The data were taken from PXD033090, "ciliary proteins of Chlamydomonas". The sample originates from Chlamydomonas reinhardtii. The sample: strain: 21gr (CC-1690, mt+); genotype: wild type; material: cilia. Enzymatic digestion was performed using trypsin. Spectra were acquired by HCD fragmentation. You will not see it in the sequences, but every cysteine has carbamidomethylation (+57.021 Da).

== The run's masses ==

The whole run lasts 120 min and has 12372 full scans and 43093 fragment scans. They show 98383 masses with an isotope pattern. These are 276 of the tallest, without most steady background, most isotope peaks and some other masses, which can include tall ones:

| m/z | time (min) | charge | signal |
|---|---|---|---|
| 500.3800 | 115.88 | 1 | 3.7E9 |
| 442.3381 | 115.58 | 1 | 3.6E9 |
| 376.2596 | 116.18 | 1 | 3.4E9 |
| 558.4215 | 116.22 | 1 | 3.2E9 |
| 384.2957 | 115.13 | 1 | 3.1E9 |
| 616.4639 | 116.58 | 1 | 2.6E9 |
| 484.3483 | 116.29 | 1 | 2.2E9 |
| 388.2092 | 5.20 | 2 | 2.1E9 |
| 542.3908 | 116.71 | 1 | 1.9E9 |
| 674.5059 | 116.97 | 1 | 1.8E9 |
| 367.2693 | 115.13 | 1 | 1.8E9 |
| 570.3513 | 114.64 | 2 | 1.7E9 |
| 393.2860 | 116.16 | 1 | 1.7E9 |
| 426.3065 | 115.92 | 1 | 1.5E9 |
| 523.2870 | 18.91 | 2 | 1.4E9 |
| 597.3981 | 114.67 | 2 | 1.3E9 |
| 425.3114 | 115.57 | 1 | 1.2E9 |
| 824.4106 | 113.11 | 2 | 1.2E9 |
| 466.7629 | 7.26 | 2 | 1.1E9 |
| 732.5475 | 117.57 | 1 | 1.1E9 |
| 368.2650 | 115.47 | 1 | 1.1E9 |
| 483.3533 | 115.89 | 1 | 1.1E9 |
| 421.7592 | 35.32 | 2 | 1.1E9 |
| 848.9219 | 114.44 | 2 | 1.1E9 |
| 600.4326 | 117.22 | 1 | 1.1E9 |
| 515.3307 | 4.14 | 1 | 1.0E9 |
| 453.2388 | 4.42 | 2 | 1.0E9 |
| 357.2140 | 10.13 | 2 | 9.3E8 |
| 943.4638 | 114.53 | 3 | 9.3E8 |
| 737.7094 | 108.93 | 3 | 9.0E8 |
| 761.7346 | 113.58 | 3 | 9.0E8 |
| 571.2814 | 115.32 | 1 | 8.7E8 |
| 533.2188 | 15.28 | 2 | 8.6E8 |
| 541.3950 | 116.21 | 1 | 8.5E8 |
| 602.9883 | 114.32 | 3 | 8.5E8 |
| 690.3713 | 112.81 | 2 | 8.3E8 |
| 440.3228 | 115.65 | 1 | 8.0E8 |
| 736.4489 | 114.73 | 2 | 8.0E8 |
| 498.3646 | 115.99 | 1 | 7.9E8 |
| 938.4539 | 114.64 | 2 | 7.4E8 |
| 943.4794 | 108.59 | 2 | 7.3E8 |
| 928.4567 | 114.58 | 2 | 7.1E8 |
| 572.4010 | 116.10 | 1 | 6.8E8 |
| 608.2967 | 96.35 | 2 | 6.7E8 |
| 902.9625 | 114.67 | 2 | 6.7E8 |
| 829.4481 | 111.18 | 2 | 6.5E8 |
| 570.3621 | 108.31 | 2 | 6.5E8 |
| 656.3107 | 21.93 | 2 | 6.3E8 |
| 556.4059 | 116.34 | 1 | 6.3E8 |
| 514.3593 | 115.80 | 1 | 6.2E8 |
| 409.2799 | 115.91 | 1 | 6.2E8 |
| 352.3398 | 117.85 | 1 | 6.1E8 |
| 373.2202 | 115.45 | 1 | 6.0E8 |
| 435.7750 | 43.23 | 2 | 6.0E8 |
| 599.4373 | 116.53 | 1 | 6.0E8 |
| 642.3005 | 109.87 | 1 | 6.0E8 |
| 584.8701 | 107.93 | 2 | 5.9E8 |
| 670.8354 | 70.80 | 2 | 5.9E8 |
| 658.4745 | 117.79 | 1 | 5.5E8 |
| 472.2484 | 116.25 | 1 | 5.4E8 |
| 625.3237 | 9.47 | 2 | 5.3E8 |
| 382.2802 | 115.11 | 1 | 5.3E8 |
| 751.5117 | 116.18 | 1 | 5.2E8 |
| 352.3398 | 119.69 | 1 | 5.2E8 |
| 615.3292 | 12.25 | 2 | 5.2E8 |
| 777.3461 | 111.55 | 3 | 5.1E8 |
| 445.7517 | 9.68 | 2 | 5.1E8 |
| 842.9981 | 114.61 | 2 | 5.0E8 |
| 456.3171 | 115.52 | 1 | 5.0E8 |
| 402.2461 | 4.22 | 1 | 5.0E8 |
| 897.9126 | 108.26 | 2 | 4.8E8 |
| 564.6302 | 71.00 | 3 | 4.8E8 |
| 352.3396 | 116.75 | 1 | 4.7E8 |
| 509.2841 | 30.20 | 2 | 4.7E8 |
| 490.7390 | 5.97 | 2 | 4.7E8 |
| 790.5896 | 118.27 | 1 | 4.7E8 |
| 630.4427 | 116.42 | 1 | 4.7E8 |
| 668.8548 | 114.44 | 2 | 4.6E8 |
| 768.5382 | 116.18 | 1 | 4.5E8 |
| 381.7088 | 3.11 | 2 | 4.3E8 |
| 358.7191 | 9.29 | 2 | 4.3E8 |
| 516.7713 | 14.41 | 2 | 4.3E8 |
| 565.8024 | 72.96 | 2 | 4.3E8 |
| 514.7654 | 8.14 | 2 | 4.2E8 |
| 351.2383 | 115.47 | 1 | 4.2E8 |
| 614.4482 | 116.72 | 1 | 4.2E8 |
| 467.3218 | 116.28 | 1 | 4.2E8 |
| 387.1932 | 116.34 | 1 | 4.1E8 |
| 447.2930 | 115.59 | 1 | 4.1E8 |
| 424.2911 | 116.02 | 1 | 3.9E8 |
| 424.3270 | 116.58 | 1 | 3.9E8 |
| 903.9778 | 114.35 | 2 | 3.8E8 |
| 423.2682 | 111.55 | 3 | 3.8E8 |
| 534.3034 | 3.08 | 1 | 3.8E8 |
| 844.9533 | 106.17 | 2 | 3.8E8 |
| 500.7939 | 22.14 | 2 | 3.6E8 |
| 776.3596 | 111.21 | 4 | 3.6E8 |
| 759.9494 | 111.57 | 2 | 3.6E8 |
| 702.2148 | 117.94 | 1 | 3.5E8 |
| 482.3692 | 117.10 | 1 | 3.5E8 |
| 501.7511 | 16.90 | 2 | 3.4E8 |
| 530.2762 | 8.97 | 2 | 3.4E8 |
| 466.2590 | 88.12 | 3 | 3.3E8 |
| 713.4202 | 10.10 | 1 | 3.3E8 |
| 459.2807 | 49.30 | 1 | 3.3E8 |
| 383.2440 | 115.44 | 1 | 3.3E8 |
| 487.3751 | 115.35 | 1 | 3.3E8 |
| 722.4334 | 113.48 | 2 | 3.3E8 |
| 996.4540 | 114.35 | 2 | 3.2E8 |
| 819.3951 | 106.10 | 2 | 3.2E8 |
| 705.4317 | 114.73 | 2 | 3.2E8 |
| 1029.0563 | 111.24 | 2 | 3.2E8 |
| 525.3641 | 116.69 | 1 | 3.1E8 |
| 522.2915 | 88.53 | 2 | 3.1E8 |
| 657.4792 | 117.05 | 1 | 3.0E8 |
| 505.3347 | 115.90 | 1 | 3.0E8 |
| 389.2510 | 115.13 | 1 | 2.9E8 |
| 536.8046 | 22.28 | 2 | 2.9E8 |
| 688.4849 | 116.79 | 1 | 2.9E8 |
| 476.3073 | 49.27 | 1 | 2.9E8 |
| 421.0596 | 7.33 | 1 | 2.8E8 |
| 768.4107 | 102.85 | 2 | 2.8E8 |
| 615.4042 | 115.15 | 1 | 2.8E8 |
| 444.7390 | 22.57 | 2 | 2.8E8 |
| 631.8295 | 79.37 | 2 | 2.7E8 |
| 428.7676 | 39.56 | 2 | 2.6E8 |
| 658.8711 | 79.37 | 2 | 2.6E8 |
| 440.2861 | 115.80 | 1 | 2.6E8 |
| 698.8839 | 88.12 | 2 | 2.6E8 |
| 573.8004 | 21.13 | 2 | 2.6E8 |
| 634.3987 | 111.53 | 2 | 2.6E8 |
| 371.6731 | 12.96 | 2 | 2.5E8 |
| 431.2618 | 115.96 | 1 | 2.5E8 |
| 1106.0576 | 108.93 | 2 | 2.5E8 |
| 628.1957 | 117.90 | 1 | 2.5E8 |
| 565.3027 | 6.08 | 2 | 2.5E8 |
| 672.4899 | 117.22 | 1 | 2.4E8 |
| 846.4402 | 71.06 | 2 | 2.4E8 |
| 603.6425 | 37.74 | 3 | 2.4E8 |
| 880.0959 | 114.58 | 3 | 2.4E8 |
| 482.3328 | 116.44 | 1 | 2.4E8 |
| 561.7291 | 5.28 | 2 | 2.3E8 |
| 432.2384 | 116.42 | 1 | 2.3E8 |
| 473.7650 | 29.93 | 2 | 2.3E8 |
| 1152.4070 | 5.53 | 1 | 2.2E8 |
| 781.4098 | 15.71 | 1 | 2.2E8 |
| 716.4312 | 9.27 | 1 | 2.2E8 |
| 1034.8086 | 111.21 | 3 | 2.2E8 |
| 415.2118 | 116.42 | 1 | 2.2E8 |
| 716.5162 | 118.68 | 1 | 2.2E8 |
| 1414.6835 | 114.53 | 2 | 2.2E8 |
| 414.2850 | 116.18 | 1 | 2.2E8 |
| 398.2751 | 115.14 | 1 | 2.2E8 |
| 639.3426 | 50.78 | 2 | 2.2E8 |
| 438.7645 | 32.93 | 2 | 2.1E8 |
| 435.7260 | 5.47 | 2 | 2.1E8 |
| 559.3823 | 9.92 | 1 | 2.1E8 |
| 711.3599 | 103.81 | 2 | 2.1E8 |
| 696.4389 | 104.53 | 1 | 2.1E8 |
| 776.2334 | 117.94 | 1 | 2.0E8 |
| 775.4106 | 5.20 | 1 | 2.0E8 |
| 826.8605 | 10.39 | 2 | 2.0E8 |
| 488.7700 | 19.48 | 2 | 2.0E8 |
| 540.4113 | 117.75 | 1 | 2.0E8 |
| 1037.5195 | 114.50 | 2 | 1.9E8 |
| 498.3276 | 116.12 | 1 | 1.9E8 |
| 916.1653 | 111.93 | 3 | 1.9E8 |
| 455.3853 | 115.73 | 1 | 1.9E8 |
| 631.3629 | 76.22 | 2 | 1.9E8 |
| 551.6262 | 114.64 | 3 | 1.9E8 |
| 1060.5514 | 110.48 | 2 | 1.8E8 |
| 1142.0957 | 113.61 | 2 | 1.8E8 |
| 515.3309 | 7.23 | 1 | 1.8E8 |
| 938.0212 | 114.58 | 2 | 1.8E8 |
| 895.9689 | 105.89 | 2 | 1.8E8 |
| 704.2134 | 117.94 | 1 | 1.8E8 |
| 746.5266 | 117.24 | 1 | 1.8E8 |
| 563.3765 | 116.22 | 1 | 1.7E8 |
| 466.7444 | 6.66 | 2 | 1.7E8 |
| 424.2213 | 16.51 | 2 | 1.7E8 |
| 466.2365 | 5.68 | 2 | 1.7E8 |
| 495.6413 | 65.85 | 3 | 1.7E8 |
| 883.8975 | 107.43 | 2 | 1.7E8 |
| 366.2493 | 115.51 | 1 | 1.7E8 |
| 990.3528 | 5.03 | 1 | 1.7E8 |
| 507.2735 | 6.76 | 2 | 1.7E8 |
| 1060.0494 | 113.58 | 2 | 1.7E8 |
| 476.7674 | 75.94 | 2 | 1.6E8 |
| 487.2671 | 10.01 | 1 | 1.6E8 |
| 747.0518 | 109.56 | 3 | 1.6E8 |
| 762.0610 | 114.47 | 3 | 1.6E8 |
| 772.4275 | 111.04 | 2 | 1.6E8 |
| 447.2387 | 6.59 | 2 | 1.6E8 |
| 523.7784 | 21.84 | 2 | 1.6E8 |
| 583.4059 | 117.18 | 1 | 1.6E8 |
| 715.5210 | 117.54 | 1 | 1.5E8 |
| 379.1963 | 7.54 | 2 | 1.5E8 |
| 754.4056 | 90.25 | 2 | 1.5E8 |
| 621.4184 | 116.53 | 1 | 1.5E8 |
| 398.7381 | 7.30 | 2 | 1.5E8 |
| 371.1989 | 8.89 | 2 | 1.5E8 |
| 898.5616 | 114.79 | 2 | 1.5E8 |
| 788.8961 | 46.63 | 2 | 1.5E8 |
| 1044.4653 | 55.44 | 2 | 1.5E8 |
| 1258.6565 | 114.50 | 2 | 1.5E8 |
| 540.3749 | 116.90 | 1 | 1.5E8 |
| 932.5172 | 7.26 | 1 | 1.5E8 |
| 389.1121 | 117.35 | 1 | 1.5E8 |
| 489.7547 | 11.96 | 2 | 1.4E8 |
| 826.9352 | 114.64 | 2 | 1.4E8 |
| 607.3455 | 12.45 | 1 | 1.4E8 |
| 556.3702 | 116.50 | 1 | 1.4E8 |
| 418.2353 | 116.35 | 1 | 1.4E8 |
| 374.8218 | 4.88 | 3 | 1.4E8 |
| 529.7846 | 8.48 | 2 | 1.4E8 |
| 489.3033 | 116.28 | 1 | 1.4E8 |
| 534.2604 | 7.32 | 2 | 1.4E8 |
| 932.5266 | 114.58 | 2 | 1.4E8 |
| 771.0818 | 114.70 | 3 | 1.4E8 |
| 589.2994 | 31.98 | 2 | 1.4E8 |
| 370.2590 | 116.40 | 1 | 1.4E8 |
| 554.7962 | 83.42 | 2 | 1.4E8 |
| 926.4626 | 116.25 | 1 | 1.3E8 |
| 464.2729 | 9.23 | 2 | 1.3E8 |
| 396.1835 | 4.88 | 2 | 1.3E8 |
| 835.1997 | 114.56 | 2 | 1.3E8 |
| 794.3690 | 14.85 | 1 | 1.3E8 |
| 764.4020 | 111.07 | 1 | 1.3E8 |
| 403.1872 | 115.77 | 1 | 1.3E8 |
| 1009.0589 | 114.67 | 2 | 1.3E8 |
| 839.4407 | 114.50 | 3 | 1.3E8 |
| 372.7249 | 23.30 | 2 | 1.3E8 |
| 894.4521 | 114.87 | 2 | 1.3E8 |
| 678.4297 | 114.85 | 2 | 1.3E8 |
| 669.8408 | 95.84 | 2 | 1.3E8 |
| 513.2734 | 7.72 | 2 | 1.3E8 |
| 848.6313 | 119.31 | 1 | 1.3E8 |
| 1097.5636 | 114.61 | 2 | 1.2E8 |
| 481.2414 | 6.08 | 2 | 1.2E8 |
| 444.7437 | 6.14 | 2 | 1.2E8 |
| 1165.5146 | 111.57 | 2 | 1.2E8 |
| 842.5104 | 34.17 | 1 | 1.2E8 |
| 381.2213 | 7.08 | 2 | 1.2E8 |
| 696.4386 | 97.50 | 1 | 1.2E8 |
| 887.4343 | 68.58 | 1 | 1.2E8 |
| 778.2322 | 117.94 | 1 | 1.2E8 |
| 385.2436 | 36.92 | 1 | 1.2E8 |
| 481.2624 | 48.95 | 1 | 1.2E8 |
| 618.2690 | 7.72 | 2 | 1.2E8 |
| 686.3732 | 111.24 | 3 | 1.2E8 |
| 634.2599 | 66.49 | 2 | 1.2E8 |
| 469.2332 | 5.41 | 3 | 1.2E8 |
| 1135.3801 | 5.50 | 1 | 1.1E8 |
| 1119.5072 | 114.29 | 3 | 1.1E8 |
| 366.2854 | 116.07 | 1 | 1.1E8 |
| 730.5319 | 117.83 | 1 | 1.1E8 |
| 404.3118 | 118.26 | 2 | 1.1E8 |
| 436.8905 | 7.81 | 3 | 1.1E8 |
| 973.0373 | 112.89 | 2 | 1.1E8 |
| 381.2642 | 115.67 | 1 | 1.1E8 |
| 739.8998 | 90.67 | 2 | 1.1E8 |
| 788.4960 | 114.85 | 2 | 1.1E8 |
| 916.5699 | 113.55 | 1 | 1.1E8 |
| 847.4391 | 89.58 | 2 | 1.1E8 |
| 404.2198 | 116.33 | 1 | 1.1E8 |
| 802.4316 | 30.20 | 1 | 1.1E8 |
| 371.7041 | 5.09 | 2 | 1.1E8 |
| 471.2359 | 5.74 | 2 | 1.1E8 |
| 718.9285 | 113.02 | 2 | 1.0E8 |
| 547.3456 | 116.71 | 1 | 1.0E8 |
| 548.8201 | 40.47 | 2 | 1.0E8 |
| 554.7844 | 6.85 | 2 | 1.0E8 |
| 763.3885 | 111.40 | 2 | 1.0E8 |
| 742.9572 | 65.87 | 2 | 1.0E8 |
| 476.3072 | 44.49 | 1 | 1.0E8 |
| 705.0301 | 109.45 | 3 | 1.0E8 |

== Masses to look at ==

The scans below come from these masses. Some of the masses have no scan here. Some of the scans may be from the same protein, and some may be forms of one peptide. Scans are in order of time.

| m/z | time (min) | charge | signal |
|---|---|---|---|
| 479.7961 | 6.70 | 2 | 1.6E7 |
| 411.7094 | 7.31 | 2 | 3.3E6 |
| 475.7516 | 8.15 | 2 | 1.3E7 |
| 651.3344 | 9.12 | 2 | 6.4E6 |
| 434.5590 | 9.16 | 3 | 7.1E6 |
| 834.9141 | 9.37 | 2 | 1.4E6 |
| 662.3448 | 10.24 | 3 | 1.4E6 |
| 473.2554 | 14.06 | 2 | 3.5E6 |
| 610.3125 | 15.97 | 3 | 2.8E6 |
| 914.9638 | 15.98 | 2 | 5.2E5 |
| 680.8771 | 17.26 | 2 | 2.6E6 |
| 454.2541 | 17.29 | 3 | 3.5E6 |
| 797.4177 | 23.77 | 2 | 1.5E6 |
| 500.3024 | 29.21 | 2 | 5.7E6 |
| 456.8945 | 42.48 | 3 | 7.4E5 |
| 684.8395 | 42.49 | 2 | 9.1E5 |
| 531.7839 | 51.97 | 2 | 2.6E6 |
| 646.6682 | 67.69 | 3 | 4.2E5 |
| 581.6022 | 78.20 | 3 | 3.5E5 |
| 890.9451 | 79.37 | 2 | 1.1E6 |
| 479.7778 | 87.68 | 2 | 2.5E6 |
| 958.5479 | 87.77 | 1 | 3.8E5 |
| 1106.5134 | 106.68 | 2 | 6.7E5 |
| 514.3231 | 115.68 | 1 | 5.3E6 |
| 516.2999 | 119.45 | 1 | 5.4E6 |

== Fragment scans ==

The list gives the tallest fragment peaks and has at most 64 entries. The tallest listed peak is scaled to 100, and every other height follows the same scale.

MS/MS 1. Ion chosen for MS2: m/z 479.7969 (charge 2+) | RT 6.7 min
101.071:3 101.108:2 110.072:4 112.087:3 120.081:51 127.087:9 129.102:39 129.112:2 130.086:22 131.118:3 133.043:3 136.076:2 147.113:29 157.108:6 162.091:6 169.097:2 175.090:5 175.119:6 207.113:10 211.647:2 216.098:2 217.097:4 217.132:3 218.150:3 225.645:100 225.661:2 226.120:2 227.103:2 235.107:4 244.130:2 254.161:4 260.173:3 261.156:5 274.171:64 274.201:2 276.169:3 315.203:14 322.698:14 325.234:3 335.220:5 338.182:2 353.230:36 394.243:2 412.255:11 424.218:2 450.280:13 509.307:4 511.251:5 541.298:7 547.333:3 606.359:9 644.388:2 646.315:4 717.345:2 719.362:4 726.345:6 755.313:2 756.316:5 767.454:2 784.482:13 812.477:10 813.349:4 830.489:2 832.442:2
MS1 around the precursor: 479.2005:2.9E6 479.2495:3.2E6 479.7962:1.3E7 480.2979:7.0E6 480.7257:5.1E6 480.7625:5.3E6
Peptide call: RPVPPPPAK - 0.99
From: Uncharacterized protein (CHLRE_09g387912v5, A0A2K3DDV8)
Ions assigned: 225.645 -> b4++ | 274.171 -> b5++ | 129.102 -> y1-H2O | 353.230 -> b3 | 147.113 -> y1 | 130.086 -> y1-NH3 | 322.698 -> b6++ | 315.203 -> y3 | 784.482 -> a8 | 450.280 -> b4 | 412.255 -> y4 | 812.477 -> b8 | 606.359 -> y6 | 335.220 -> b3-H2O | 509.307 -> y5 | 254.161 -> b2 | 547.333 -> b5 | 112.087 -> immonium R-NH3 | 217.132 -> b4-NH3++ | 218.150 -> y2 | 325.234 -> a3 | 169.097 -> internal-PA | 644.388 -> b6 | 394.243 -> y4-H2O | 129.112 -> a1 | 101.108 -> immonium K

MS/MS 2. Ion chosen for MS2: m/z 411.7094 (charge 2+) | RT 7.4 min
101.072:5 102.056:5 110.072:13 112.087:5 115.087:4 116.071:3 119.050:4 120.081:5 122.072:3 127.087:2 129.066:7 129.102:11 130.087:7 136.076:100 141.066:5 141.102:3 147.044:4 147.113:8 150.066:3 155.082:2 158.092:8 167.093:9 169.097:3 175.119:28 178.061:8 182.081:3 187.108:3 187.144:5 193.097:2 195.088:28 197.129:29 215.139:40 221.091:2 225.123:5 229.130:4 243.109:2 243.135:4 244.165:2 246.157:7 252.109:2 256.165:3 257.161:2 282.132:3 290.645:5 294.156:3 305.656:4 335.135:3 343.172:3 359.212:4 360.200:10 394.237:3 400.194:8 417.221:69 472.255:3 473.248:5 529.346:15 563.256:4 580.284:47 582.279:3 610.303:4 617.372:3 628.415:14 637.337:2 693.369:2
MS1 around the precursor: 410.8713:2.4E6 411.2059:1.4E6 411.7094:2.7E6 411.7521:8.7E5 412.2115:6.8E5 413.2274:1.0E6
Peptide call: ELYGNAR - 0.99
From: Uncharacterized protein (CHLRE_09g387912v5, A0A2K3DDV8)
Ions assigned: 136.076 -> immonium Y | 417.221 -> y4 | 580.284 -> y5 | 215.139 -> a2 | 175.119 -> y1 | 360.200 -> y3 | 158.092 -> y1-NH3 | 400.194 -> y4-NH3 | 246.157 -> y2 | 112.087 -> immonium R-NH3 | 102.056 -> a1 | 225.123 -> b2-H2O | 290.645 -> y5++ | 229.130 -> y2-NH3 | 243.135 -> b2 | 563.256 -> y5-NH3 | 343.172 -> y3-NH3 | 282.132 -> y5-NH3++ | 335.135 -> internal-YGN | 221.091 -> internal-YG | 693.369 -> y6 | 193.097 -> internal-YG-CO | 243.109 -> internal-GNA

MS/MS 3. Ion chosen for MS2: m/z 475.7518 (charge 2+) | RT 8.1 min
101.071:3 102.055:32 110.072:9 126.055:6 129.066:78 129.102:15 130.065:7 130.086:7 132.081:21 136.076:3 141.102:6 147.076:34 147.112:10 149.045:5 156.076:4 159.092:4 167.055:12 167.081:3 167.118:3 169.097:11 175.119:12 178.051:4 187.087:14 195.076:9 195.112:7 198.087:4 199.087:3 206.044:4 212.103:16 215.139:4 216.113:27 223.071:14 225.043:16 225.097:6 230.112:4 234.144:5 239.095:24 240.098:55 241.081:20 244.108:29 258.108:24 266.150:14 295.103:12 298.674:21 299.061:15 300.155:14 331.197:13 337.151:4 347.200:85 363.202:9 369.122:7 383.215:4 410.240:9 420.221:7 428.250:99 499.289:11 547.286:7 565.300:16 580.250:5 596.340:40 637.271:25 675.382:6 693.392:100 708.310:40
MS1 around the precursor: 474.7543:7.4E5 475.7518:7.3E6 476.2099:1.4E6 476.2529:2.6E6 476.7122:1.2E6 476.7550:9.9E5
Peptide call: EQPPAPPSK - 0.99
From: Uncharacterized protein (CHLRE_09g387912v5, A0A2K3DDV8)
Ions assigned: 693.392 -> y7 | 428.250 -> y4 | 347.200 -> y7++ | 240.098 -> b2-H2O | 596.340 -> y6 | 102.055 -> a1 | 258.108 -> b2 | 298.674 -> y6++ | 241.081 -> b2-NH3 | 129.102 -> y1-H2O | 266.150 -> internal-PPA | 331.197 -> y3 | 499.289 -> y5 | 169.097 -> internal-PA | 147.112 -> y1 | 363.202 -> internal-PPAP | 410.240 -> y4-H2O | 195.112 -> internal-PP | 547.286 -> internal-PPAPPS | 130.086 -> y1-NH3 | 141.102 -> internal-PA-CO | 675.382 -> y7-H2O | 234.144 -> y2 | 337.151 -> b3-H2O | 230.112 -> a2 | 167.118 -> internal-PP-CO | 101.071 -> immonium Q

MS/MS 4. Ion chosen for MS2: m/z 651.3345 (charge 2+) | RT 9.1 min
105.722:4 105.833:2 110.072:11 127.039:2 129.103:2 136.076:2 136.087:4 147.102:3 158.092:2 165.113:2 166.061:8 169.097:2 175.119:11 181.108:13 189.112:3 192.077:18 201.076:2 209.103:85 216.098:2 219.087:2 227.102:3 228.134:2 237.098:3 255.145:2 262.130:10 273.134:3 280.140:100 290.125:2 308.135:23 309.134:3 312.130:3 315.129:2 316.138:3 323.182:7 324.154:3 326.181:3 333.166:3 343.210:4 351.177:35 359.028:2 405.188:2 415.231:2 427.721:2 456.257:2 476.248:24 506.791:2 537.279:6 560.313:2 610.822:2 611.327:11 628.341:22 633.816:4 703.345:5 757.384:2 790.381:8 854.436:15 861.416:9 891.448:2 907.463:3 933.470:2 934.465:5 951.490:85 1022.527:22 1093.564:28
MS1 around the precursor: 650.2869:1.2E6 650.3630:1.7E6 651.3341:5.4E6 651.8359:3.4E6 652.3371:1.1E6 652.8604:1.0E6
Peptide call: AHAAPPEPSTPAR - 0.99
From: Uncharacterized protein (CHLRE_09g387912v5, A0A2K3DDV8)
Ions assigned: 280.140 -> b3 | 209.103 -> b2 | 951.490 -> y9 | 351.177 -> b4 | 1093.564 -> y11 | 476.248 -> y9++ | 628.341 -> y6 | 1022.527 -> y10 | 854.436 -> y8 | 181.108 -> a2 | 110.072 -> immonium H | 175.119 -> y1 | 262.130 -> b3-H2O | 323.182 -> a4 | 934.465 -> y9-NH3 | 343.210 -> y3 | 324.154 -> internal-PPE | 326.181 -> y3-NH3 | 333.166 -> b4-H2O | 227.102 -> internal-PE | 757.384 -> y7 | 427.721 -> y8++ | 169.097 -> internal-AP | 158.092 -> y1-NH3 | 933.470 -> y9-H2O

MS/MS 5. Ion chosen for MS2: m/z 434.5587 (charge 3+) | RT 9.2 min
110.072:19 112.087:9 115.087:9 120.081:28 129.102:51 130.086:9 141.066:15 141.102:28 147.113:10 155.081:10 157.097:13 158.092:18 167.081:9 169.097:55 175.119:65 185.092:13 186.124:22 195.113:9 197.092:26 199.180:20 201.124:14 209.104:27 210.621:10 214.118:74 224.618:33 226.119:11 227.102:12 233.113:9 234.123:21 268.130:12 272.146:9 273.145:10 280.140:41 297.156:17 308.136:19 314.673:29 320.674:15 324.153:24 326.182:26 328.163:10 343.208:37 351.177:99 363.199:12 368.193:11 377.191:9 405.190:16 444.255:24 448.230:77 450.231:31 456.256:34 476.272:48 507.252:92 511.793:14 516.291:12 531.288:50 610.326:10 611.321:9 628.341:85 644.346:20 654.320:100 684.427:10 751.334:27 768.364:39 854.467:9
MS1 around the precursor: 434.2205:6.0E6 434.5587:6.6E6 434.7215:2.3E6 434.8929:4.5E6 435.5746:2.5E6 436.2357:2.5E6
The same neutral mass as scan 4, at another charge and at about the same time. Recurring here: that scan's b2, b3, b4, y1, y3 and y6.
Peptide call: AHAAPPEPSTPAR - 0.99
From: Uncharacterized protein (CHLRE_09g387912v5, A0A2K3DDV8)
Ions assigned: 351.177 -> b4 | 628.341 -> y6 | 448.230 -> b5 | 214.118 -> y4-NH3++ | 175.119 -> y1 | 169.097 -> internal-AP | 531.288 -> y5 | 280.140 -> b3 | 343.208 -> y3 | 224.618 -> b5++ | 314.673 -> y6++ | 141.102 -> internal-AP-CO | 209.104 -> b2 | 326.182 -> y3-NH3 | 444.255 -> y4 | 324.153 -> internal-PPE | 110.072 -> immonium H | 158.092 -> y1-NH3 | 185.092 -> internal-PS | 157.097 -> internal-PS-CO | 227.102 -> internal-PE | 610.326 -> y6-H2O | 273.145 -> b6++ | 167.081 -> internal-PS-H2O | 195.113 -> internal-PP | 112.087 -> immonium R-NH3 | 377.191 -> b8-H2O++

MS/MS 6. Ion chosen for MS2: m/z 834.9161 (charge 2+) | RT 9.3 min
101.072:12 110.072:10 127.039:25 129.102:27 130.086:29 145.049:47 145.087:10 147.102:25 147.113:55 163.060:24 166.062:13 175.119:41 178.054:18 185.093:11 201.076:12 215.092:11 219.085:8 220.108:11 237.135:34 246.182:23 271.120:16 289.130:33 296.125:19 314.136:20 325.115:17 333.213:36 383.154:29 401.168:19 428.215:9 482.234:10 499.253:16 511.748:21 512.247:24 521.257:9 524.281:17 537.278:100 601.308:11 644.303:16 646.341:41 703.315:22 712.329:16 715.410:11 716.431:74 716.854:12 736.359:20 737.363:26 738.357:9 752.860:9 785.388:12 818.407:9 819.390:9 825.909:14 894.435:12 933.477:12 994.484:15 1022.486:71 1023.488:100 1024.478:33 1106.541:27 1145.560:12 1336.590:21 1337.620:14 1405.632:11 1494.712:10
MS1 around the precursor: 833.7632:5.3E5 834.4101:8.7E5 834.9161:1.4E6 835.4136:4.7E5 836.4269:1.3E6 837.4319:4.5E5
Peptide call: VHMRPDSAQPSESVK picked at isotope +1 - 0.99
From: Uncharacterized protein (CHLRE_09g387912v5, A0A2K3DDV8)
Ions assigned: 1023.488 -> b9 iso1 | 1022.486 -> b9 | 147.113 -> y1 | 646.341 -> y6 | 333.213 -> y3 | 237.135 -> b2 | 130.086 -> y1-NH3 | 129.102 -> y1-H2O | 737.363 -> b6 iso1 | 512.247 -> b9++ iso1 | 246.182 -> y2 | 703.315 -> b13-NH3++ | 511.748 -> b9++ | 736.359 -> b6 | 314.136 -> internal-PSE | 296.125 -> internal-PSE-H2O | 401.168 -> internal-PSES | 524.281 -> b4 | 825.909 -> precursor-NH3++ | 101.072 -> immonium Q | 894.435 -> b8 | 1405.632 -> b13-NH3 | 110.072 -> immonium H

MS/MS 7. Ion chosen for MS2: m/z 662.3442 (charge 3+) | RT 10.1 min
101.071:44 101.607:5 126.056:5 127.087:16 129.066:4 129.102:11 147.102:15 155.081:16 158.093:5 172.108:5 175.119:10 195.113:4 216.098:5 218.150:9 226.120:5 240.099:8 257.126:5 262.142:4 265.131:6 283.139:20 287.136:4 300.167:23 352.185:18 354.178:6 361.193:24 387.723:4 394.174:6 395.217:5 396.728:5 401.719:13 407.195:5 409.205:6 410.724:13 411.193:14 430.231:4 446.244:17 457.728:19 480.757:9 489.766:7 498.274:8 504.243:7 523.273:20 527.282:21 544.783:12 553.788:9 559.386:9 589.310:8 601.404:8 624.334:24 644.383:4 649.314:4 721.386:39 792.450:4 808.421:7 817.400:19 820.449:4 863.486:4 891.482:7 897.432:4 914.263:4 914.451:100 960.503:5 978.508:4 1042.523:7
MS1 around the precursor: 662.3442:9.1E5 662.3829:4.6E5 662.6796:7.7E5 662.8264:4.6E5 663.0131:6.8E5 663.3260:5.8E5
Peptide call: RTHQPTVASQASPPPPDAK - 0.99
From: Uncharacterized protein (CHLRE_09g387912v5, A0A2K3DDV8)
Ions assigned: 101.071 -> immonium Q | 721.386 -> b6 | 361.193 -> b6++ | 624.334 -> y6 | 527.282 -> y5 | 523.273 -> b4 | 352.185 -> b6-H2O++ | 446.244 -> b8++ | 401.719 -> b7-H2O++ | 410.724 -> b7++ | 544.783 -> b10-H2O++ | 129.102 -> y1-H2O | 218.150 -> y2 | 480.757 -> b9-H2O++ | 553.788 -> b10++ | 589.310 -> b11++ | 504.243 -> internal-PPPPD | 808.421 -> y8 | 489.766 -> b9++ | 891.482 -> b8 | 395.217 -> b3 | 960.503 -> b9-H2O | 407.195 -> internal-PPPD | 430.231 -> y4 | 863.486 -> a8 | 978.508 -> b9 | 792.450 -> a7 | 820.449 -> b7 | 287.136 -> internal-ASQ | 262.142 -> b4++

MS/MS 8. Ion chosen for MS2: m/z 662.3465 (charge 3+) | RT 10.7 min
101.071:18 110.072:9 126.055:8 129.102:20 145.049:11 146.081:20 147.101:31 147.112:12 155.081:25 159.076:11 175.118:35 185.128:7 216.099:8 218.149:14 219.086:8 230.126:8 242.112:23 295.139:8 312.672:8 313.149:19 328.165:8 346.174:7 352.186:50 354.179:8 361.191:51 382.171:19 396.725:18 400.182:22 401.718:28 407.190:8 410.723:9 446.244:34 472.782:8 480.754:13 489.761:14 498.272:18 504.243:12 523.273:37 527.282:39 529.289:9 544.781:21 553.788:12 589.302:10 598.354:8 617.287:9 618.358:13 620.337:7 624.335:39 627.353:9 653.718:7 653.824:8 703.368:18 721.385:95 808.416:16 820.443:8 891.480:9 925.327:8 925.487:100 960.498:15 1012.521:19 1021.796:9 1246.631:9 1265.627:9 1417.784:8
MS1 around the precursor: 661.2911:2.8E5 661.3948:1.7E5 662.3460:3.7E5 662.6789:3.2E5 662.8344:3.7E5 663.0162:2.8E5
Same precursor as scan 7. The peaks in common include that scan's b8++, b9++, b10++, b11++, y2, y5, y6 and y8.
Peptide call: RTHQPTVASQASPPPPDAK - 0.99
From: Uncharacterized protein (CHLRE_09g387912v5, A0A2K3DDV8)
Ions assigned: 721.385 -> b6 | 361.191 -> b6++ | 352.186 -> b6-H2O++ | 527.282 -> y5 | 624.335 -> y6 | 523.273 -> b4 | 446.244 -> b8++ | 401.718 -> b7-H2O++ | 544.781 -> b10-H2O++ | 129.102 -> y1-H2O | 101.071 -> immonium Q | 703.368 -> b6-H2O | 808.416 -> y8 | 960.498 -> b9-H2O | 489.761 -> b9++ | 218.149 -> y2 | 480.754 -> b9-H2O++ | 553.788 -> b10++ | 504.243 -> internal-PPPPD | 147.112 -> y1 | 159.076 -> internal-AS | 589.302 -> b11++ | 110.072 -> immonium H | 1246.631 -> b12-H2O | 410.723 -> b7++ | 891.480 -> b8 | 820.443 -> b7 | 216.099 -> internal-SQ | 407.190 -> internal-PPPD | 312.672 -> y6++

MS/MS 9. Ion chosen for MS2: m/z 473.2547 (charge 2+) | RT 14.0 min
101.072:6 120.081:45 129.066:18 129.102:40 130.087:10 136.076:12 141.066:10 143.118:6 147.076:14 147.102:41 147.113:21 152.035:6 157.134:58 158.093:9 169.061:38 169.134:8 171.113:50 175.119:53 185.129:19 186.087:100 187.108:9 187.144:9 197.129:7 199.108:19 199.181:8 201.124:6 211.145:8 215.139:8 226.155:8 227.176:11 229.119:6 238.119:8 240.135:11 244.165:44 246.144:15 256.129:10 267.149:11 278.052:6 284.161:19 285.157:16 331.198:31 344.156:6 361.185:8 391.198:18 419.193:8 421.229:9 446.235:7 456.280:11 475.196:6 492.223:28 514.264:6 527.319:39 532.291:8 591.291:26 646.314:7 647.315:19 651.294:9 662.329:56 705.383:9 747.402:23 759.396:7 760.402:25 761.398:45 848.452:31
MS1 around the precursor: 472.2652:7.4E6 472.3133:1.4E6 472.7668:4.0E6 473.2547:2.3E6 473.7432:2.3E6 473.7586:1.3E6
Peptide call: PTGYPVSPK - 0.99
From: Uncharacterized protein (CHLRE_09g387912v5, A0A2K3DDV8)
Ions assigned: 171.113 -> a2 | 244.165 -> y2 | 129.102 -> y1-H2O | 527.319 -> y5 | 848.452 -> y8 | 331.198 -> y3 | 747.402 -> y7 | 147.113 -> y1 | 199.108 -> b2 | 284.161 -> internal-PVS | 391.198 -> a4 | 136.076 -> immonium Y | 130.087 -> y1-NH3 | 256.129 -> b3 | 226.155 -> y2-H2O | 238.119 -> b3-H2O | 419.193 -> b4

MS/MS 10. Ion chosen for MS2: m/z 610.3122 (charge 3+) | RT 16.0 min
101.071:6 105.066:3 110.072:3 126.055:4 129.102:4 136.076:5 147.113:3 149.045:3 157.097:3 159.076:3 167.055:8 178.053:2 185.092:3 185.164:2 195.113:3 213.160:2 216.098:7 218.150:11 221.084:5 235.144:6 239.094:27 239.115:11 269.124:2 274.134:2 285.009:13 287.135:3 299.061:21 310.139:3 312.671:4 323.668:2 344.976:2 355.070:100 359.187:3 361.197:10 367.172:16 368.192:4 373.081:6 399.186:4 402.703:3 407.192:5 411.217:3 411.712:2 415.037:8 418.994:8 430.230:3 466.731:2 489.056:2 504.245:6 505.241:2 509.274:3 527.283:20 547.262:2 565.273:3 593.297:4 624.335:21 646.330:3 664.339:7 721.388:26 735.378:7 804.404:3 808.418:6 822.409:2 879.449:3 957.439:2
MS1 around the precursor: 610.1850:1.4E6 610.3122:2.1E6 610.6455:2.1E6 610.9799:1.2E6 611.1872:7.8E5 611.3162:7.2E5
Compared with scan 7, this peptide measures about 156.10 Da lighter. The peaks in common include scan 7's y2, y4, y5, y6 and y8. Shifted by that mass, divided by the ion's charge: scan 7's b3 to 239.115 (b2 here), b4 to 367.172 (b3 here), b7 to 664.339 (b6 here), b8 to 735.378 (b7 here), b8++ to 368.192 (b7++ here).
Peptide call: THQPTVASQASPPPPDAK - 0.99
From: Uncharacterized protein (CHLRE_09g387912v5, A0A2K3DDV8)
Ions assigned: 721.388 -> y7 | 624.335 -> y6 | 527.283 -> y5 | 367.172 -> b3 | 218.150 -> y2 | 239.115 -> b2 | 361.197 -> y7++ | 664.339 -> b6 | 735.378 -> b7 | 504.245 -> internal-PPPPD | 808.418 -> y8 | 101.071 -> immonium Q | 407.192 -> internal-PPPD | 312.671 -> y6++ | 129.102 -> y1-H2O | 368.192 -> b7++ | 430.230 -> y4 | 310.139 -> internal-PPD | 804.404 -> b8-H2O | 287.135 -> internal-ASQ | 110.072 -> immonium H | 565.273 -> b5 | 402.703 -> b8-H2O++ | 147.113 -> y1 | 879.449 -> y9 | 646.330 -> b6-H2O | 509.274 -> y5-H2O | 359.187 -> b7-H2O++ | 411.712 -> b8++ | 822.409 -> b8 | 466.731 -> b9-H2O++ | 323.668 -> b6-H2O++ | 547.262 -> b5-H2O | 269.124 -> internal-ASQ-H2O | 274.134 -> b5-H2O++

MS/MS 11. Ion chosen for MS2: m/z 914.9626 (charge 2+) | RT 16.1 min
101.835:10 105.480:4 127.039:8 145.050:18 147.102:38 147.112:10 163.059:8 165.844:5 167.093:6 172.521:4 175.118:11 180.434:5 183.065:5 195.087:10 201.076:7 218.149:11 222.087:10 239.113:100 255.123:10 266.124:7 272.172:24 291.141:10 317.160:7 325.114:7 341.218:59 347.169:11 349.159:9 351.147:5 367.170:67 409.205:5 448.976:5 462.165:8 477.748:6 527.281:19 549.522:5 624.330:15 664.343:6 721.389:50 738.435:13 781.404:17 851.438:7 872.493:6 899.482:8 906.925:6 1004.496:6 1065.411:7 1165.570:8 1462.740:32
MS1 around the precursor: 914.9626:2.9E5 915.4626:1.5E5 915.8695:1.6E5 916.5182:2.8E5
Same neutral mass as scan 10, in a different charge state and at about the same time. Recurring here: scan 10's b2, b3, b6, y1, y2, y5, y6 and y7.
Peptide call: THQPTVASQASPPPPDAK - 0.90
From: Uncharacterized protein (CHLRE_09g387912v5, A0A2K3DDV8)
Ions assigned: 239.113 -> b2 | 367.170 -> b3 | 721.389 -> y7 | 1462.740 -> y15 | 527.281 -> y5 | 624.330 -> y6 | 218.149 -> y2 | 147.112 -> y1 | 349.159 -> b3-H2O | 1165.570 -> y12 | 266.124 -> internal-HQ | 664.343 -> b6 | 1004.496 -> b10-NH3

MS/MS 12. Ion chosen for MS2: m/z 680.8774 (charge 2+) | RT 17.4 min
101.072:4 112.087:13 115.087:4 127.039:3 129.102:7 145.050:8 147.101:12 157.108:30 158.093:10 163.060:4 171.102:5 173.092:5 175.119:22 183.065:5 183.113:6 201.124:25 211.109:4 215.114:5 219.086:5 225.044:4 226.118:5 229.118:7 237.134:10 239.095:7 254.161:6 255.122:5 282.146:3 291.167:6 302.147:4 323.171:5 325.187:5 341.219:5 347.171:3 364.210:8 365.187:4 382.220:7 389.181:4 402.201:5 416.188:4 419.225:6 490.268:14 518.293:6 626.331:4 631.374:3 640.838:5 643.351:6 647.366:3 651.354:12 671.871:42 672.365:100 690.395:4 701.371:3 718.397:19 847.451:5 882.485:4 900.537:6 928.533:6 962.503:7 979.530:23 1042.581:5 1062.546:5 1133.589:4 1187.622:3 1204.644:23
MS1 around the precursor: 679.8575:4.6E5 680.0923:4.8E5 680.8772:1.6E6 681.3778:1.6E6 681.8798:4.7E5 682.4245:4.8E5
Peptide call: RPQPPAAPLNSGR - 0.99
From: Uncharacterized protein (CHLRE_09g387912v5, A0A2K3DDV8)
Ions assigned: 672.365 -> precursor-NH3++ | 671.871 -> precursor-H2O++ | 157.108 -> y1-H2O | 1204.644 -> y12 | 979.530 -> y10 | 175.119 -> y1 | 718.397 -> b7 | 490.268 -> y10++ | 112.087 -> immonium R-NH3 | 158.093 -> y1-NH3 | 237.134 -> b2-NH3 | 364.210 -> b3-H2O | 962.503 -> y10-NH3 | 382.220 -> b3 | 254.161 -> b2 | 900.537 -> a9 | 643.351 -> y6 | 928.533 -> b9 | 325.187 -> internal-PLN | 1042.581 -> b10 | 215.114 -> y2-NH3 | 226.118 -> internal-PQ | 323.171 -> internal-PQP | 416.188 -> y4-NH3 | 302.147 -> y3-NH3 | 882.485 -> y9 | 626.331 -> y6-NH3 | 101.072 -> immonium Q | 701.371 -> b7-NH3 | 647.366 -> b6 | 1187.622 -> y12-NH3

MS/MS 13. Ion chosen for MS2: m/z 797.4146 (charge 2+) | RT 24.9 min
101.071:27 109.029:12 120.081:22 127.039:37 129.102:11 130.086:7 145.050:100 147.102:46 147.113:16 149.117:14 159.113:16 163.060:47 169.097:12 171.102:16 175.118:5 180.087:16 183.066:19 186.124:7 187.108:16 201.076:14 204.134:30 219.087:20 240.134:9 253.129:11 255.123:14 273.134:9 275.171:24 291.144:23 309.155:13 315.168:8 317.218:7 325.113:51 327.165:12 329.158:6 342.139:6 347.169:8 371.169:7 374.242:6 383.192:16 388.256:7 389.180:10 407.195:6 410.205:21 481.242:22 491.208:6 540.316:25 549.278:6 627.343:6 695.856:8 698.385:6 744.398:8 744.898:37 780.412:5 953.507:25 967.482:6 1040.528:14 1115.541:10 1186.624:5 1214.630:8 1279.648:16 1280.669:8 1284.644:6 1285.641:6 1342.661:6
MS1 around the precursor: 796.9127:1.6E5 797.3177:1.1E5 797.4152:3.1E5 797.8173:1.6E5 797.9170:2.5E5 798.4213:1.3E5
Peptide call: SVQPAASPSAASPPAGAK - 0.98
From: Uncharacterized protein (CHLRE_09g387912v5, A0A2K3DDV8)
Ions assigned: 744.898 -> y17-H2O++ | 101.071 -> immonium Q | 540.316 -> y6 | 953.507 -> y11 | 275.171 -> y3 | 187.108 -> b2 | 147.113 -> y1 | 1279.648 -> y15 | 159.113 -> a2 | 1040.528 -> y12 | 327.165 -> internal-PAAS | 169.097 -> b2-H2O | 129.102 -> y1-H2O | 240.134 -> internal-PAA | 315.168 -> b3 | 695.856 -> y16-NH3++ | 130.086 -> y1-NH3 | 967.482 -> b11 | 627.343 -> y7 | 698.385 -> y8

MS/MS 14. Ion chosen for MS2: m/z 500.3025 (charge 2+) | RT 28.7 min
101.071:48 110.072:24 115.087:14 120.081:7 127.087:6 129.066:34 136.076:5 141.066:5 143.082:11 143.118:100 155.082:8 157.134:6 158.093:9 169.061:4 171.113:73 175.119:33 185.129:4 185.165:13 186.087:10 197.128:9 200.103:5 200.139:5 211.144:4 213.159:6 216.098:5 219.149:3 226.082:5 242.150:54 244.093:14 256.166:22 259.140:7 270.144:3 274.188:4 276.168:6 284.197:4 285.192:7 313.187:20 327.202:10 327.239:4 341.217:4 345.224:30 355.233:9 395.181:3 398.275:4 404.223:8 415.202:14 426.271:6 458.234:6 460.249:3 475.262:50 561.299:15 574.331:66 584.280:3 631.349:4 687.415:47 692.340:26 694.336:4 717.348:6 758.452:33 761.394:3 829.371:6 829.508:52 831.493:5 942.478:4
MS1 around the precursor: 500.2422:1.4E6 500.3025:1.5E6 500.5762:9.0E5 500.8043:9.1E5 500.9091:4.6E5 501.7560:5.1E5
Peptide call: AVAALVAQTR - 0.99
From: Uncharacterized protein (CHLRE_09g387912v5, A0A2K3DDV8)
Ions assigned: 143.118 -> a2 | 171.113 -> b2 | 574.331 -> y5 | 242.150 -> b3 | 475.262 -> y4 | 101.071 -> immonium Q | 687.415 -> y6 | 758.452 -> y7 | 175.119 -> y1 | 256.166 -> internal-AAL | 313.187 -> b4 | 115.087 -> internal-AA-CO | 185.165 -> internal-LV-CO | 143.082 -> internal-AA | 355.233 -> internal-VAAL | 158.093 -> y1-NH3 | 404.223 -> y3 | 285.192 -> a4 | 259.140 -> y2-NH3 | 426.271 -> b5 | 213.159 -> internal-LV | 157.134 -> internal-AL-CO | 458.234 -> y4-NH3 | 276.168 -> y2 | 284.197 -> internal-ALV | 398.275 -> a5 | 185.129 -> internal-AL
Another precursor seems to contribute: GAANENIHMTDGIR, 3+, precursor 500.24. Ions: 129.066 -> b2 | 200.103 -> b3 | 345.224 -> y3 | 460.249 -> y4 | 561.299 -> y5 | 692.340 -> y6 | 942.478 -> y8

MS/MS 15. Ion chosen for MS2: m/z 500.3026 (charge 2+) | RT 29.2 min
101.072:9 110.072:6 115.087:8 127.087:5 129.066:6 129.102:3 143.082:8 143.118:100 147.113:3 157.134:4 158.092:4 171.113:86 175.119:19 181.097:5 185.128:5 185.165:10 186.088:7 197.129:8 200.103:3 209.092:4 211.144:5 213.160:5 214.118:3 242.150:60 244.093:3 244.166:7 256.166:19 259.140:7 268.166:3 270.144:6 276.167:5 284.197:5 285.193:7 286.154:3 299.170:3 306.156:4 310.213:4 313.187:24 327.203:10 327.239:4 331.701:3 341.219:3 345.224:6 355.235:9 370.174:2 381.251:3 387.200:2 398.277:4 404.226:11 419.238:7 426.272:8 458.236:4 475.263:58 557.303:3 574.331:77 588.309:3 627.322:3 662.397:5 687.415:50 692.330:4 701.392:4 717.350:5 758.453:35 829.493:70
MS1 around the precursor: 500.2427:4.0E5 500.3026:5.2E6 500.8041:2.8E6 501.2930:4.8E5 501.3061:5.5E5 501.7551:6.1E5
Same precursor as scan 14. Recurring here: scan 14's b5, y1, y2, y3, y4, y5, y6 and y7.
Peptide call: AVAALVAQTR - 0.99
From: Uncharacterized protein (CHLRE_09g387912v5, A0A2K3DDV8)
Ions assigned: 143.118 -> a2 | 171.113 -> b2 | 574.331 -> y5 | 829.493 -> y8 | 242.150 -> b3 | 475.263 -> y4 | 687.415 -> y6 | 758.453 -> y7 | 313.187 -> b4 | 256.166 -> internal-AAL | 175.119 -> y1 | 404.226 -> y3 | 185.165 -> internal-LV-CO | 355.235 -> internal-VAAL | 101.072 -> immonium Q | 143.082 -> internal-AA | 426.272 -> b5 | 115.087 -> internal-AA-CO | 285.193 -> a4 | 259.140 -> y2-NH3 | 284.197 -> internal-ALV | 213.160 -> internal-LV | 276.167 -> y2 | 185.128 -> internal-AL | 157.134 -> internal-AL-CO | 158.092 -> y1-NH3 | 398.277 -> a5 | 458.236 -> y4-NH3 | 299.170 -> internal-VAQ | 200.103 -> internal-AQ | 557.303 -> y5-NH3 | 387.200 -> y3-NH3

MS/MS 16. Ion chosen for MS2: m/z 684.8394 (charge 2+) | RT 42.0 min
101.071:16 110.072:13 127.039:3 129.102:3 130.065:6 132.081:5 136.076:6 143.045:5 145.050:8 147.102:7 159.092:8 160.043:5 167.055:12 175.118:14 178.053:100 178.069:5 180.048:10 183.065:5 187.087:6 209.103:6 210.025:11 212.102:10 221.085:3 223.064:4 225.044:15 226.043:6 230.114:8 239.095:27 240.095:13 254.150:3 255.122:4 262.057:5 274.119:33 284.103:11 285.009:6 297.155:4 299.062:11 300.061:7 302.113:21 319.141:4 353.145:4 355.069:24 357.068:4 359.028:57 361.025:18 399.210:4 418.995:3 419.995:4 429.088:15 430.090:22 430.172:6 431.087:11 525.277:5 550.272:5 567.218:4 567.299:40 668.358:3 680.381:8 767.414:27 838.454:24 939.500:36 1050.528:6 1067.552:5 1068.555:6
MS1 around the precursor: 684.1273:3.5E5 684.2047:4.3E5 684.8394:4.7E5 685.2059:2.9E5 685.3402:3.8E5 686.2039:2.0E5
Peptide call: DWQTASLPASHR - 0.99
From: Uncharacterized protein (CHLRE_09g387912v5, A0A2K3DDV8)
Ions assigned: 567.299 -> y5 | 939.500 -> y9 | 274.119 -> a2 | 767.414 -> y7 | 838.454 -> y8 | 302.113 -> b2 | 101.071 -> immonium Q | 175.118 -> y1 | 110.072 -> immonium H | 284.103 -> b2-H2O | 159.092 -> immonium W | 680.381 -> y6 | 430.172 -> b3 | 1068.555 -> y10 iso1 | 1050.528 -> y10-NH3 | 525.277 -> y10-H2O++ | 1067.552 -> y10 | 550.272 -> y5-NH3 | 399.210 -> y3

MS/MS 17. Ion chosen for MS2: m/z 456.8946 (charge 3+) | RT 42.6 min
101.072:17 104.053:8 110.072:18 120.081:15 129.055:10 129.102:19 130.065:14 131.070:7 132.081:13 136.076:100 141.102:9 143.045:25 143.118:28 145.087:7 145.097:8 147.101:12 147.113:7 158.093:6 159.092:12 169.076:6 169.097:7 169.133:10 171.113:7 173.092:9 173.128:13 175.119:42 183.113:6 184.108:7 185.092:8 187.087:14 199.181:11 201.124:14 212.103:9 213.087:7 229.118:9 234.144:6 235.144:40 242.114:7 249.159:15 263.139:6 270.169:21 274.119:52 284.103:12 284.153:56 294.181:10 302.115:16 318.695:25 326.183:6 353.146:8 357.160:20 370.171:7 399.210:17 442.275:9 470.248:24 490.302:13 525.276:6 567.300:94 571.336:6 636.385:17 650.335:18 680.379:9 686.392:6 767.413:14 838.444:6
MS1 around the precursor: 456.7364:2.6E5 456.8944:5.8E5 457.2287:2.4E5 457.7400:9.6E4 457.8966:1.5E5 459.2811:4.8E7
The same neutral mass as scan 16, at another charge. The peaks in common include that scan's b2, y1, y3, y5, y6, y7 and y8.
Peptide call: DWQTASLPASHR - 0.99
From: Uncharacterized protein (CHLRE_09g387912v5, A0A2K3DDV8)
Ions assigned: 567.300 -> y5 | 284.153 -> y5++ | 274.119 -> a2 | 175.119 -> y1 | 470.248 -> y4 | 110.072 -> immonium H | 399.210 -> y3 | 101.072 -> immonium Q | 302.115 -> b2 | 767.413 -> y7 | 284.103 -> b2-H2O | 159.092 -> immonium W | 680.379 -> y6 | 158.093 -> y1-NH3 | 838.444 -> y8 | 525.276 -> y10-H2O++

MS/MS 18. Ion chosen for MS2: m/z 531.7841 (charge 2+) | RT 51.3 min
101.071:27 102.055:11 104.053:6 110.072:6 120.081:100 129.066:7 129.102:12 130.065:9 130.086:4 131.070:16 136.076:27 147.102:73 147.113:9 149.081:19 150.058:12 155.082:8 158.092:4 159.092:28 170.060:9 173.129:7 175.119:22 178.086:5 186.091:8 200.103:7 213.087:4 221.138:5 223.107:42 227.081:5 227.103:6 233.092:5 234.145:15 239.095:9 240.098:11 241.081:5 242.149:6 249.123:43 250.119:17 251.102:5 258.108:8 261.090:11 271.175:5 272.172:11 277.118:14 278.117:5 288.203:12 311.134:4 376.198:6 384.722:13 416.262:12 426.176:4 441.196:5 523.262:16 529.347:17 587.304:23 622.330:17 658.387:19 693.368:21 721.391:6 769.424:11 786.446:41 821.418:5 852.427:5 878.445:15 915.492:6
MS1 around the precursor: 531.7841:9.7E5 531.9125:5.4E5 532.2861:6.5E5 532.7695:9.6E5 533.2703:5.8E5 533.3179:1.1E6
Peptide call: FEQELQLR - 0.99
From: Uncharacterized protein (CHLRE_09g387912v5, A0A2K3DDV8)
Ions assigned: 120.081 -> immonium F | 249.123 -> a2 | 786.446 -> y6 | 101.071 -> immonium Q | 175.119 -> y1 | 658.387 -> y5 | 529.347 -> y4 | 277.118 -> b2 | 384.722 -> y6-H2O++ | 416.262 -> y3 | 288.203 -> y2 | 102.055 -> immonium E | 769.424 -> y6-NH3 | 915.492 -> y7 | 271.175 -> y2-NH3 | 158.092 -> y1-NH3

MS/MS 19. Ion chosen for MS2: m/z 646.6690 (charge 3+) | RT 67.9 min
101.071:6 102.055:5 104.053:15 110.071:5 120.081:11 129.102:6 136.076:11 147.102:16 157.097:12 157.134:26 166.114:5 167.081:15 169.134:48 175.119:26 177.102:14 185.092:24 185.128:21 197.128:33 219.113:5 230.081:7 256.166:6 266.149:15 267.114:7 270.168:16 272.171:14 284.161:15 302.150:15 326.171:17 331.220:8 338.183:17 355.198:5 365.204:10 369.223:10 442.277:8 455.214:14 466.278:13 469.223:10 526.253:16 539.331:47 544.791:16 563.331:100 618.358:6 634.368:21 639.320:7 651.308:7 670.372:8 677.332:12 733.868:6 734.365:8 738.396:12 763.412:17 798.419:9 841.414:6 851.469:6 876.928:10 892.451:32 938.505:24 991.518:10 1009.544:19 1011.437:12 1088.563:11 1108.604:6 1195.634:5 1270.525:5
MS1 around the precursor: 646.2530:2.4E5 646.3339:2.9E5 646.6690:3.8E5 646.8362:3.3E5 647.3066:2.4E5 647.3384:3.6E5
Peptide call: ALASQLGHDLSDSPVDRR picked at isotope +1 - 0.90
From: Uncharacterized protein (CHLRE_09g387912v5, A0A2K3DDV8)
Ions assigned: 175.119 -> y1 | 157.134 -> a2 | 185.128 -> b2 | 677.332 -> y12++ | 365.204 -> y6++ | 876.928 -> y16++ | 734.365 -> y13++ iso1 | 331.220 -> y2 | 841.414 -> y15++ | 256.166 -> b3 | 733.868 -> y13++ | 101.071 -> immonium Q | 110.071 -> immonium H | 166.114 -> y2++

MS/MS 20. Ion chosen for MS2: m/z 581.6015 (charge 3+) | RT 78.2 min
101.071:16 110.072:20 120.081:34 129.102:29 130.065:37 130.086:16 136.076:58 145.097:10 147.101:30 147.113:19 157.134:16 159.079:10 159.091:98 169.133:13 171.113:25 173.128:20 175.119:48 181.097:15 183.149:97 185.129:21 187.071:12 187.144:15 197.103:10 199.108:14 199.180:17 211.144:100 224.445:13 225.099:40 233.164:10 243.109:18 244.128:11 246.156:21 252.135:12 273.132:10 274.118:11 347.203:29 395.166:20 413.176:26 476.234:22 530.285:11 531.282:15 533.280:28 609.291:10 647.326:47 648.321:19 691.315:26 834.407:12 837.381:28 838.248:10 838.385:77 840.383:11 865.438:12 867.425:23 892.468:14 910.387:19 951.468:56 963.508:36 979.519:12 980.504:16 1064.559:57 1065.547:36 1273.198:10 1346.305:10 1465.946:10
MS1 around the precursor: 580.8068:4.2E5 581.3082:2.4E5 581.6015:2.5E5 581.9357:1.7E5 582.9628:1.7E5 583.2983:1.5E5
Peptide call: SHSTPVADDWNWTAR - 0.99
From: Uncharacterized protein (CHLRE_16g669900v5, A8JB52)
Ions assigned: 159.091 -> immonium W | 175.119 -> y1 | 647.326 -> y5 | 225.099 -> b2 | 347.203 -> y3 | 533.280 -> y4 | 413.176 -> b4 | 246.156 -> y2 | 395.166 -> b4-H2O | 110.072 -> immonium H | 910.387 -> b9 | 609.291 -> b6 | 197.103 -> a2

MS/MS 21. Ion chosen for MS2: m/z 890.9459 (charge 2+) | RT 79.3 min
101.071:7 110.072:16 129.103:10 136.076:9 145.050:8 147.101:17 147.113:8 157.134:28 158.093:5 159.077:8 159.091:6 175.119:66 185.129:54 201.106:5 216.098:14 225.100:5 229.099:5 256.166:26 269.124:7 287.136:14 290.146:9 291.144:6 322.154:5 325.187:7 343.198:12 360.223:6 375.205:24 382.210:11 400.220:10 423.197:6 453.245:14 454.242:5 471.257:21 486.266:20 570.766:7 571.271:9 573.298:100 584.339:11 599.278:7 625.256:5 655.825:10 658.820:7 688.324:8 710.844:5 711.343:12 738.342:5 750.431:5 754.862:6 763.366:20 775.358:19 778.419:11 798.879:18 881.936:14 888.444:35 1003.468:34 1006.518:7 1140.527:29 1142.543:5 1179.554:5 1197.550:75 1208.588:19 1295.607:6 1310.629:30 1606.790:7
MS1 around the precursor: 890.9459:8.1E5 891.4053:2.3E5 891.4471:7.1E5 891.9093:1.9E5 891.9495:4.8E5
Peptide call: ALASQLGHDLSDSPVDR - 0.99
From: Uncharacterized protein (CHLRE_09g387912v5, A0A2K3DDV8)
Ions assigned: 573.298 -> y5 | 1197.550 -> y11 | 175.119 -> y1 | 185.129 -> b2 | 888.444 -> y8 | 1003.468 -> y9 | 1310.629 -> y12 | 1140.527 -> y10 | 157.134 -> a2 | 256.166 -> b3 | 471.257 -> b5 | 763.366 -> y14++ | 486.266 -> y4 | 1208.588 -> b12 | 775.358 -> y7 | 798.879 -> y15++ | 110.072 -> immonium H | 287.136 -> internal-ASQ | 453.245 -> b5-H2O | 216.098 -> internal-SQ | 881.936 -> precursor-H2O++ | 343.198 -> b4 | 711.343 -> y13-NH3++ | 778.419 -> b8 | 584.339 -> b6 | 400.220 -> internal-LASQ | 655.825 -> y12++ | 290.146 -> y2 | 571.271 -> y10++ iso1 | 688.324 -> y6 | 159.077 -> internal-AS | 269.124 -> internal-ASQ-H2O | 599.278 -> y11++ | 101.071 -> immonium Q | 570.766 -> y10++ | 325.187 -> b4-H2O | 423.197 -> internal-LGHD | 158.093 -> y1-NH3 | 750.431 -> a8 | 710.844 -> y13-H2O++

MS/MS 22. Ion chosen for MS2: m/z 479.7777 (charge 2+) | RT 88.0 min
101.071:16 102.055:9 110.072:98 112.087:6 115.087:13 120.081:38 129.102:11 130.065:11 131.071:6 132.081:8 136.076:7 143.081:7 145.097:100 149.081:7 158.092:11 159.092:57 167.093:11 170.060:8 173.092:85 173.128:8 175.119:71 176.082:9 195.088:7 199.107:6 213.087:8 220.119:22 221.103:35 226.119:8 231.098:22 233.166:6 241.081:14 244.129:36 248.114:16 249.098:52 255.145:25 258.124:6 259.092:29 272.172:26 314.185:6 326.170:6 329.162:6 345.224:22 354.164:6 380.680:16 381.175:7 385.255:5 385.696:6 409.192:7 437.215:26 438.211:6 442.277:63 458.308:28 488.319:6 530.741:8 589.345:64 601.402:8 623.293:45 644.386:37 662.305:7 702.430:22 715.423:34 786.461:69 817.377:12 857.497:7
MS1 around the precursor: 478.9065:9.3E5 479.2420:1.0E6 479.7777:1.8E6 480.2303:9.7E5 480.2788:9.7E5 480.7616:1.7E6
Peptide call: TAAAWLGLR - 0.99
From: Uncharacterized protein (CHLRE_09g387912v5, A0A2K3DDV8)
Ions assigned: 145.097 -> a2 | 173.092 -> b2 | 175.119 -> y1 | 786.461 -> y7 | 159.092 -> immonium W | 644.386 -> y5 | 244.129 -> b3 | 715.423 -> y6 | 458.308 -> y4 | 345.224 -> y3 | 158.092 -> y1-NH3 | 226.119 -> b3-H2O | 857.497 -> y8 | 329.162 -> internal-AAW | 112.087 -> immonium R-NH3 | 314.185 -> y5-NH3++
Another precursor seems to contribute: EEIFGLPR, 2+, precursor 480.76. Ions: 259.092 -> b2 | 272.172 -> y2 | 385.255 -> y3 | 442.277 -> y4 | 589.345 -> y5 | 702.430 -> y6

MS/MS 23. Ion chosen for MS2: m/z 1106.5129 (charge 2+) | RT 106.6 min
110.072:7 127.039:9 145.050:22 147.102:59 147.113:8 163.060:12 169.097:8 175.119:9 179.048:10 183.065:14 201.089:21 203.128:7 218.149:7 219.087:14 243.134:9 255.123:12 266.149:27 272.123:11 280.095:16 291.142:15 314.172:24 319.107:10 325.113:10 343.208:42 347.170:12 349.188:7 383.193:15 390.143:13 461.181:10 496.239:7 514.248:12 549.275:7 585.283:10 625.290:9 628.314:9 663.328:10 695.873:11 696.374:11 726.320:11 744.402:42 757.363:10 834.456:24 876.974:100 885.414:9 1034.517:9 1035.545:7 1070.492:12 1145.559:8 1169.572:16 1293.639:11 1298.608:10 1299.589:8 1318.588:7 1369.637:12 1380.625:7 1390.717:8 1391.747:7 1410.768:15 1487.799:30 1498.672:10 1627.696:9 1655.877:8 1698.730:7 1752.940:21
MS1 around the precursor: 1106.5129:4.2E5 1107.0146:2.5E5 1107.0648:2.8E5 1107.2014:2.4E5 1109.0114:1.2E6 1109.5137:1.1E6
Peptide call: AELEAAEEAEVNAQHAAEMAK - 0.99
From: Uncharacterized protein (CHLRE_09g387912v5, A0A2K3DDV8)
Ions assigned: 314.172 -> b3 | 201.089 -> b2 | 1169.572 -> y11 | 1070.492 -> y10 | 514.248 -> b5 | 1369.637 -> y13 | 272.123 -> internal-EAA | 1298.608 -> y12 | 585.283 -> b6 | 1498.672 -> y14 | 757.363 -> y7 | 885.414 -> y8 | 147.113 -> y1 | 218.149 -> y2 | 110.072 -> immonium H | 549.275 -> y5 | 349.188 -> y3 | 496.239 -> b5-H2O

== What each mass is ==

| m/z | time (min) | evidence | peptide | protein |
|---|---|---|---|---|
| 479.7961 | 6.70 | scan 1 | RPVPPPPAK | Uncharacterized protein (A0A2K3DDV8) |
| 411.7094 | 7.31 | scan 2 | ELYGNAR | Uncharacterized protein (A0A2K3DDV8) |
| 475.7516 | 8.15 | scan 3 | EQPPAPPSK | Uncharacterized protein (A0A2K3DDV8) |
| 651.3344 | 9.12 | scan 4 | AHAAPPEPSTPAR | Uncharacterized protein (A0A2K3DDV8) |
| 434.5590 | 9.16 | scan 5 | AHAAPPEPSTPAR | Uncharacterized protein (A0A2K3DDV8) |
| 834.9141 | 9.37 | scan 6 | VHMRPDSAQPSESVK picked at isotope +1 | Uncharacterized protein (A0A2K3DDV8) |
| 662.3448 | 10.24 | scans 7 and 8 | RTHQPTVASQASPPPPDAK | Uncharacterized protein (A0A2K3DDV8) |
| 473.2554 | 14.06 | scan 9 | PTGYPVSPK | Uncharacterized protein (A0A2K3DDV8) |
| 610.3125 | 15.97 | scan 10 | THQPTVASQASPPPPDAK | Uncharacterized protein (A0A2K3DDV8) |
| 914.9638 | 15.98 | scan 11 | THQPTVASQASPPPPDAK | Uncharacterized protein (A0A2K3DDV8) |
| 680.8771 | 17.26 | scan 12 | RPQPPAAPLNSGR | Uncharacterized protein (A0A2K3DDV8) |
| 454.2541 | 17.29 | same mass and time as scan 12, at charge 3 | RPQPPAAPLNSGR | Uncharacterized protein (A0A2K3DDV8) |
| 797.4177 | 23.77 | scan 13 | SVQPAASPSAASPPAGAK | Uncharacterized protein (A0A2K3DDV8) |
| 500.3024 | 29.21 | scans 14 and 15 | AVAALVAQTR | Uncharacterized protein (A0A2K3DDV8) |
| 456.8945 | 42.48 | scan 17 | DWQTASLPASHR | Uncharacterized protein (A0A2K3DDV8) |
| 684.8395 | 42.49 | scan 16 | DWQTASLPASHR | Uncharacterized protein (A0A2K3DDV8) |
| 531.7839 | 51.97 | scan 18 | FEQELQLR | Uncharacterized protein (A0A2K3DDV8) |
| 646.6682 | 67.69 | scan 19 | ALASQLGHDLSDSPVDRR picked at isotope +1 | Uncharacterized protein (A0A2K3DDV8) |
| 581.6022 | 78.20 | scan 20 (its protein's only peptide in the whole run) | SHSTPVADDWNWTAR | Uncharacterized protein (A8JB52) (rests on one peptide) |
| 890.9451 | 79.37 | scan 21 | ALASQLGHDLSDSPVDR | Uncharacterized protein (A0A2K3DDV8) |
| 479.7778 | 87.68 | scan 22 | TAAAWLGLR | Uncharacterized protein (A0A2K3DDV8) |
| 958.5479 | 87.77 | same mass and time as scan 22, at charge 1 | TAAAWLGLR | Uncharacterized protein (A0A2K3DDV8) |
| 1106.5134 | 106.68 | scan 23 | AELEAAEEAEVNAQHAAEMAK | Uncharacterized protein (A0A2K3DDV8) |
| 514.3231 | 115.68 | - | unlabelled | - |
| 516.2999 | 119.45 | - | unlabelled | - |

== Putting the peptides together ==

- Scans 1, 2, 3, 4, 5, 6, 7, 8, 9, 10, 11, 12, 13, 14, 15, 16, 17, 18, 19, 21, 22 and 23: 17 peptides of Uncharacterized protein (CHLRE_09g387912v5, A0A2K3DDV8). These scans cover residues 12-23, 125-132, 264-272, 302-311, 412-429, 441-460, 468-476, 479-505, 512-530, 585-597, 608-616, 1403-1417 and 1466-1486 of its 1492 residues.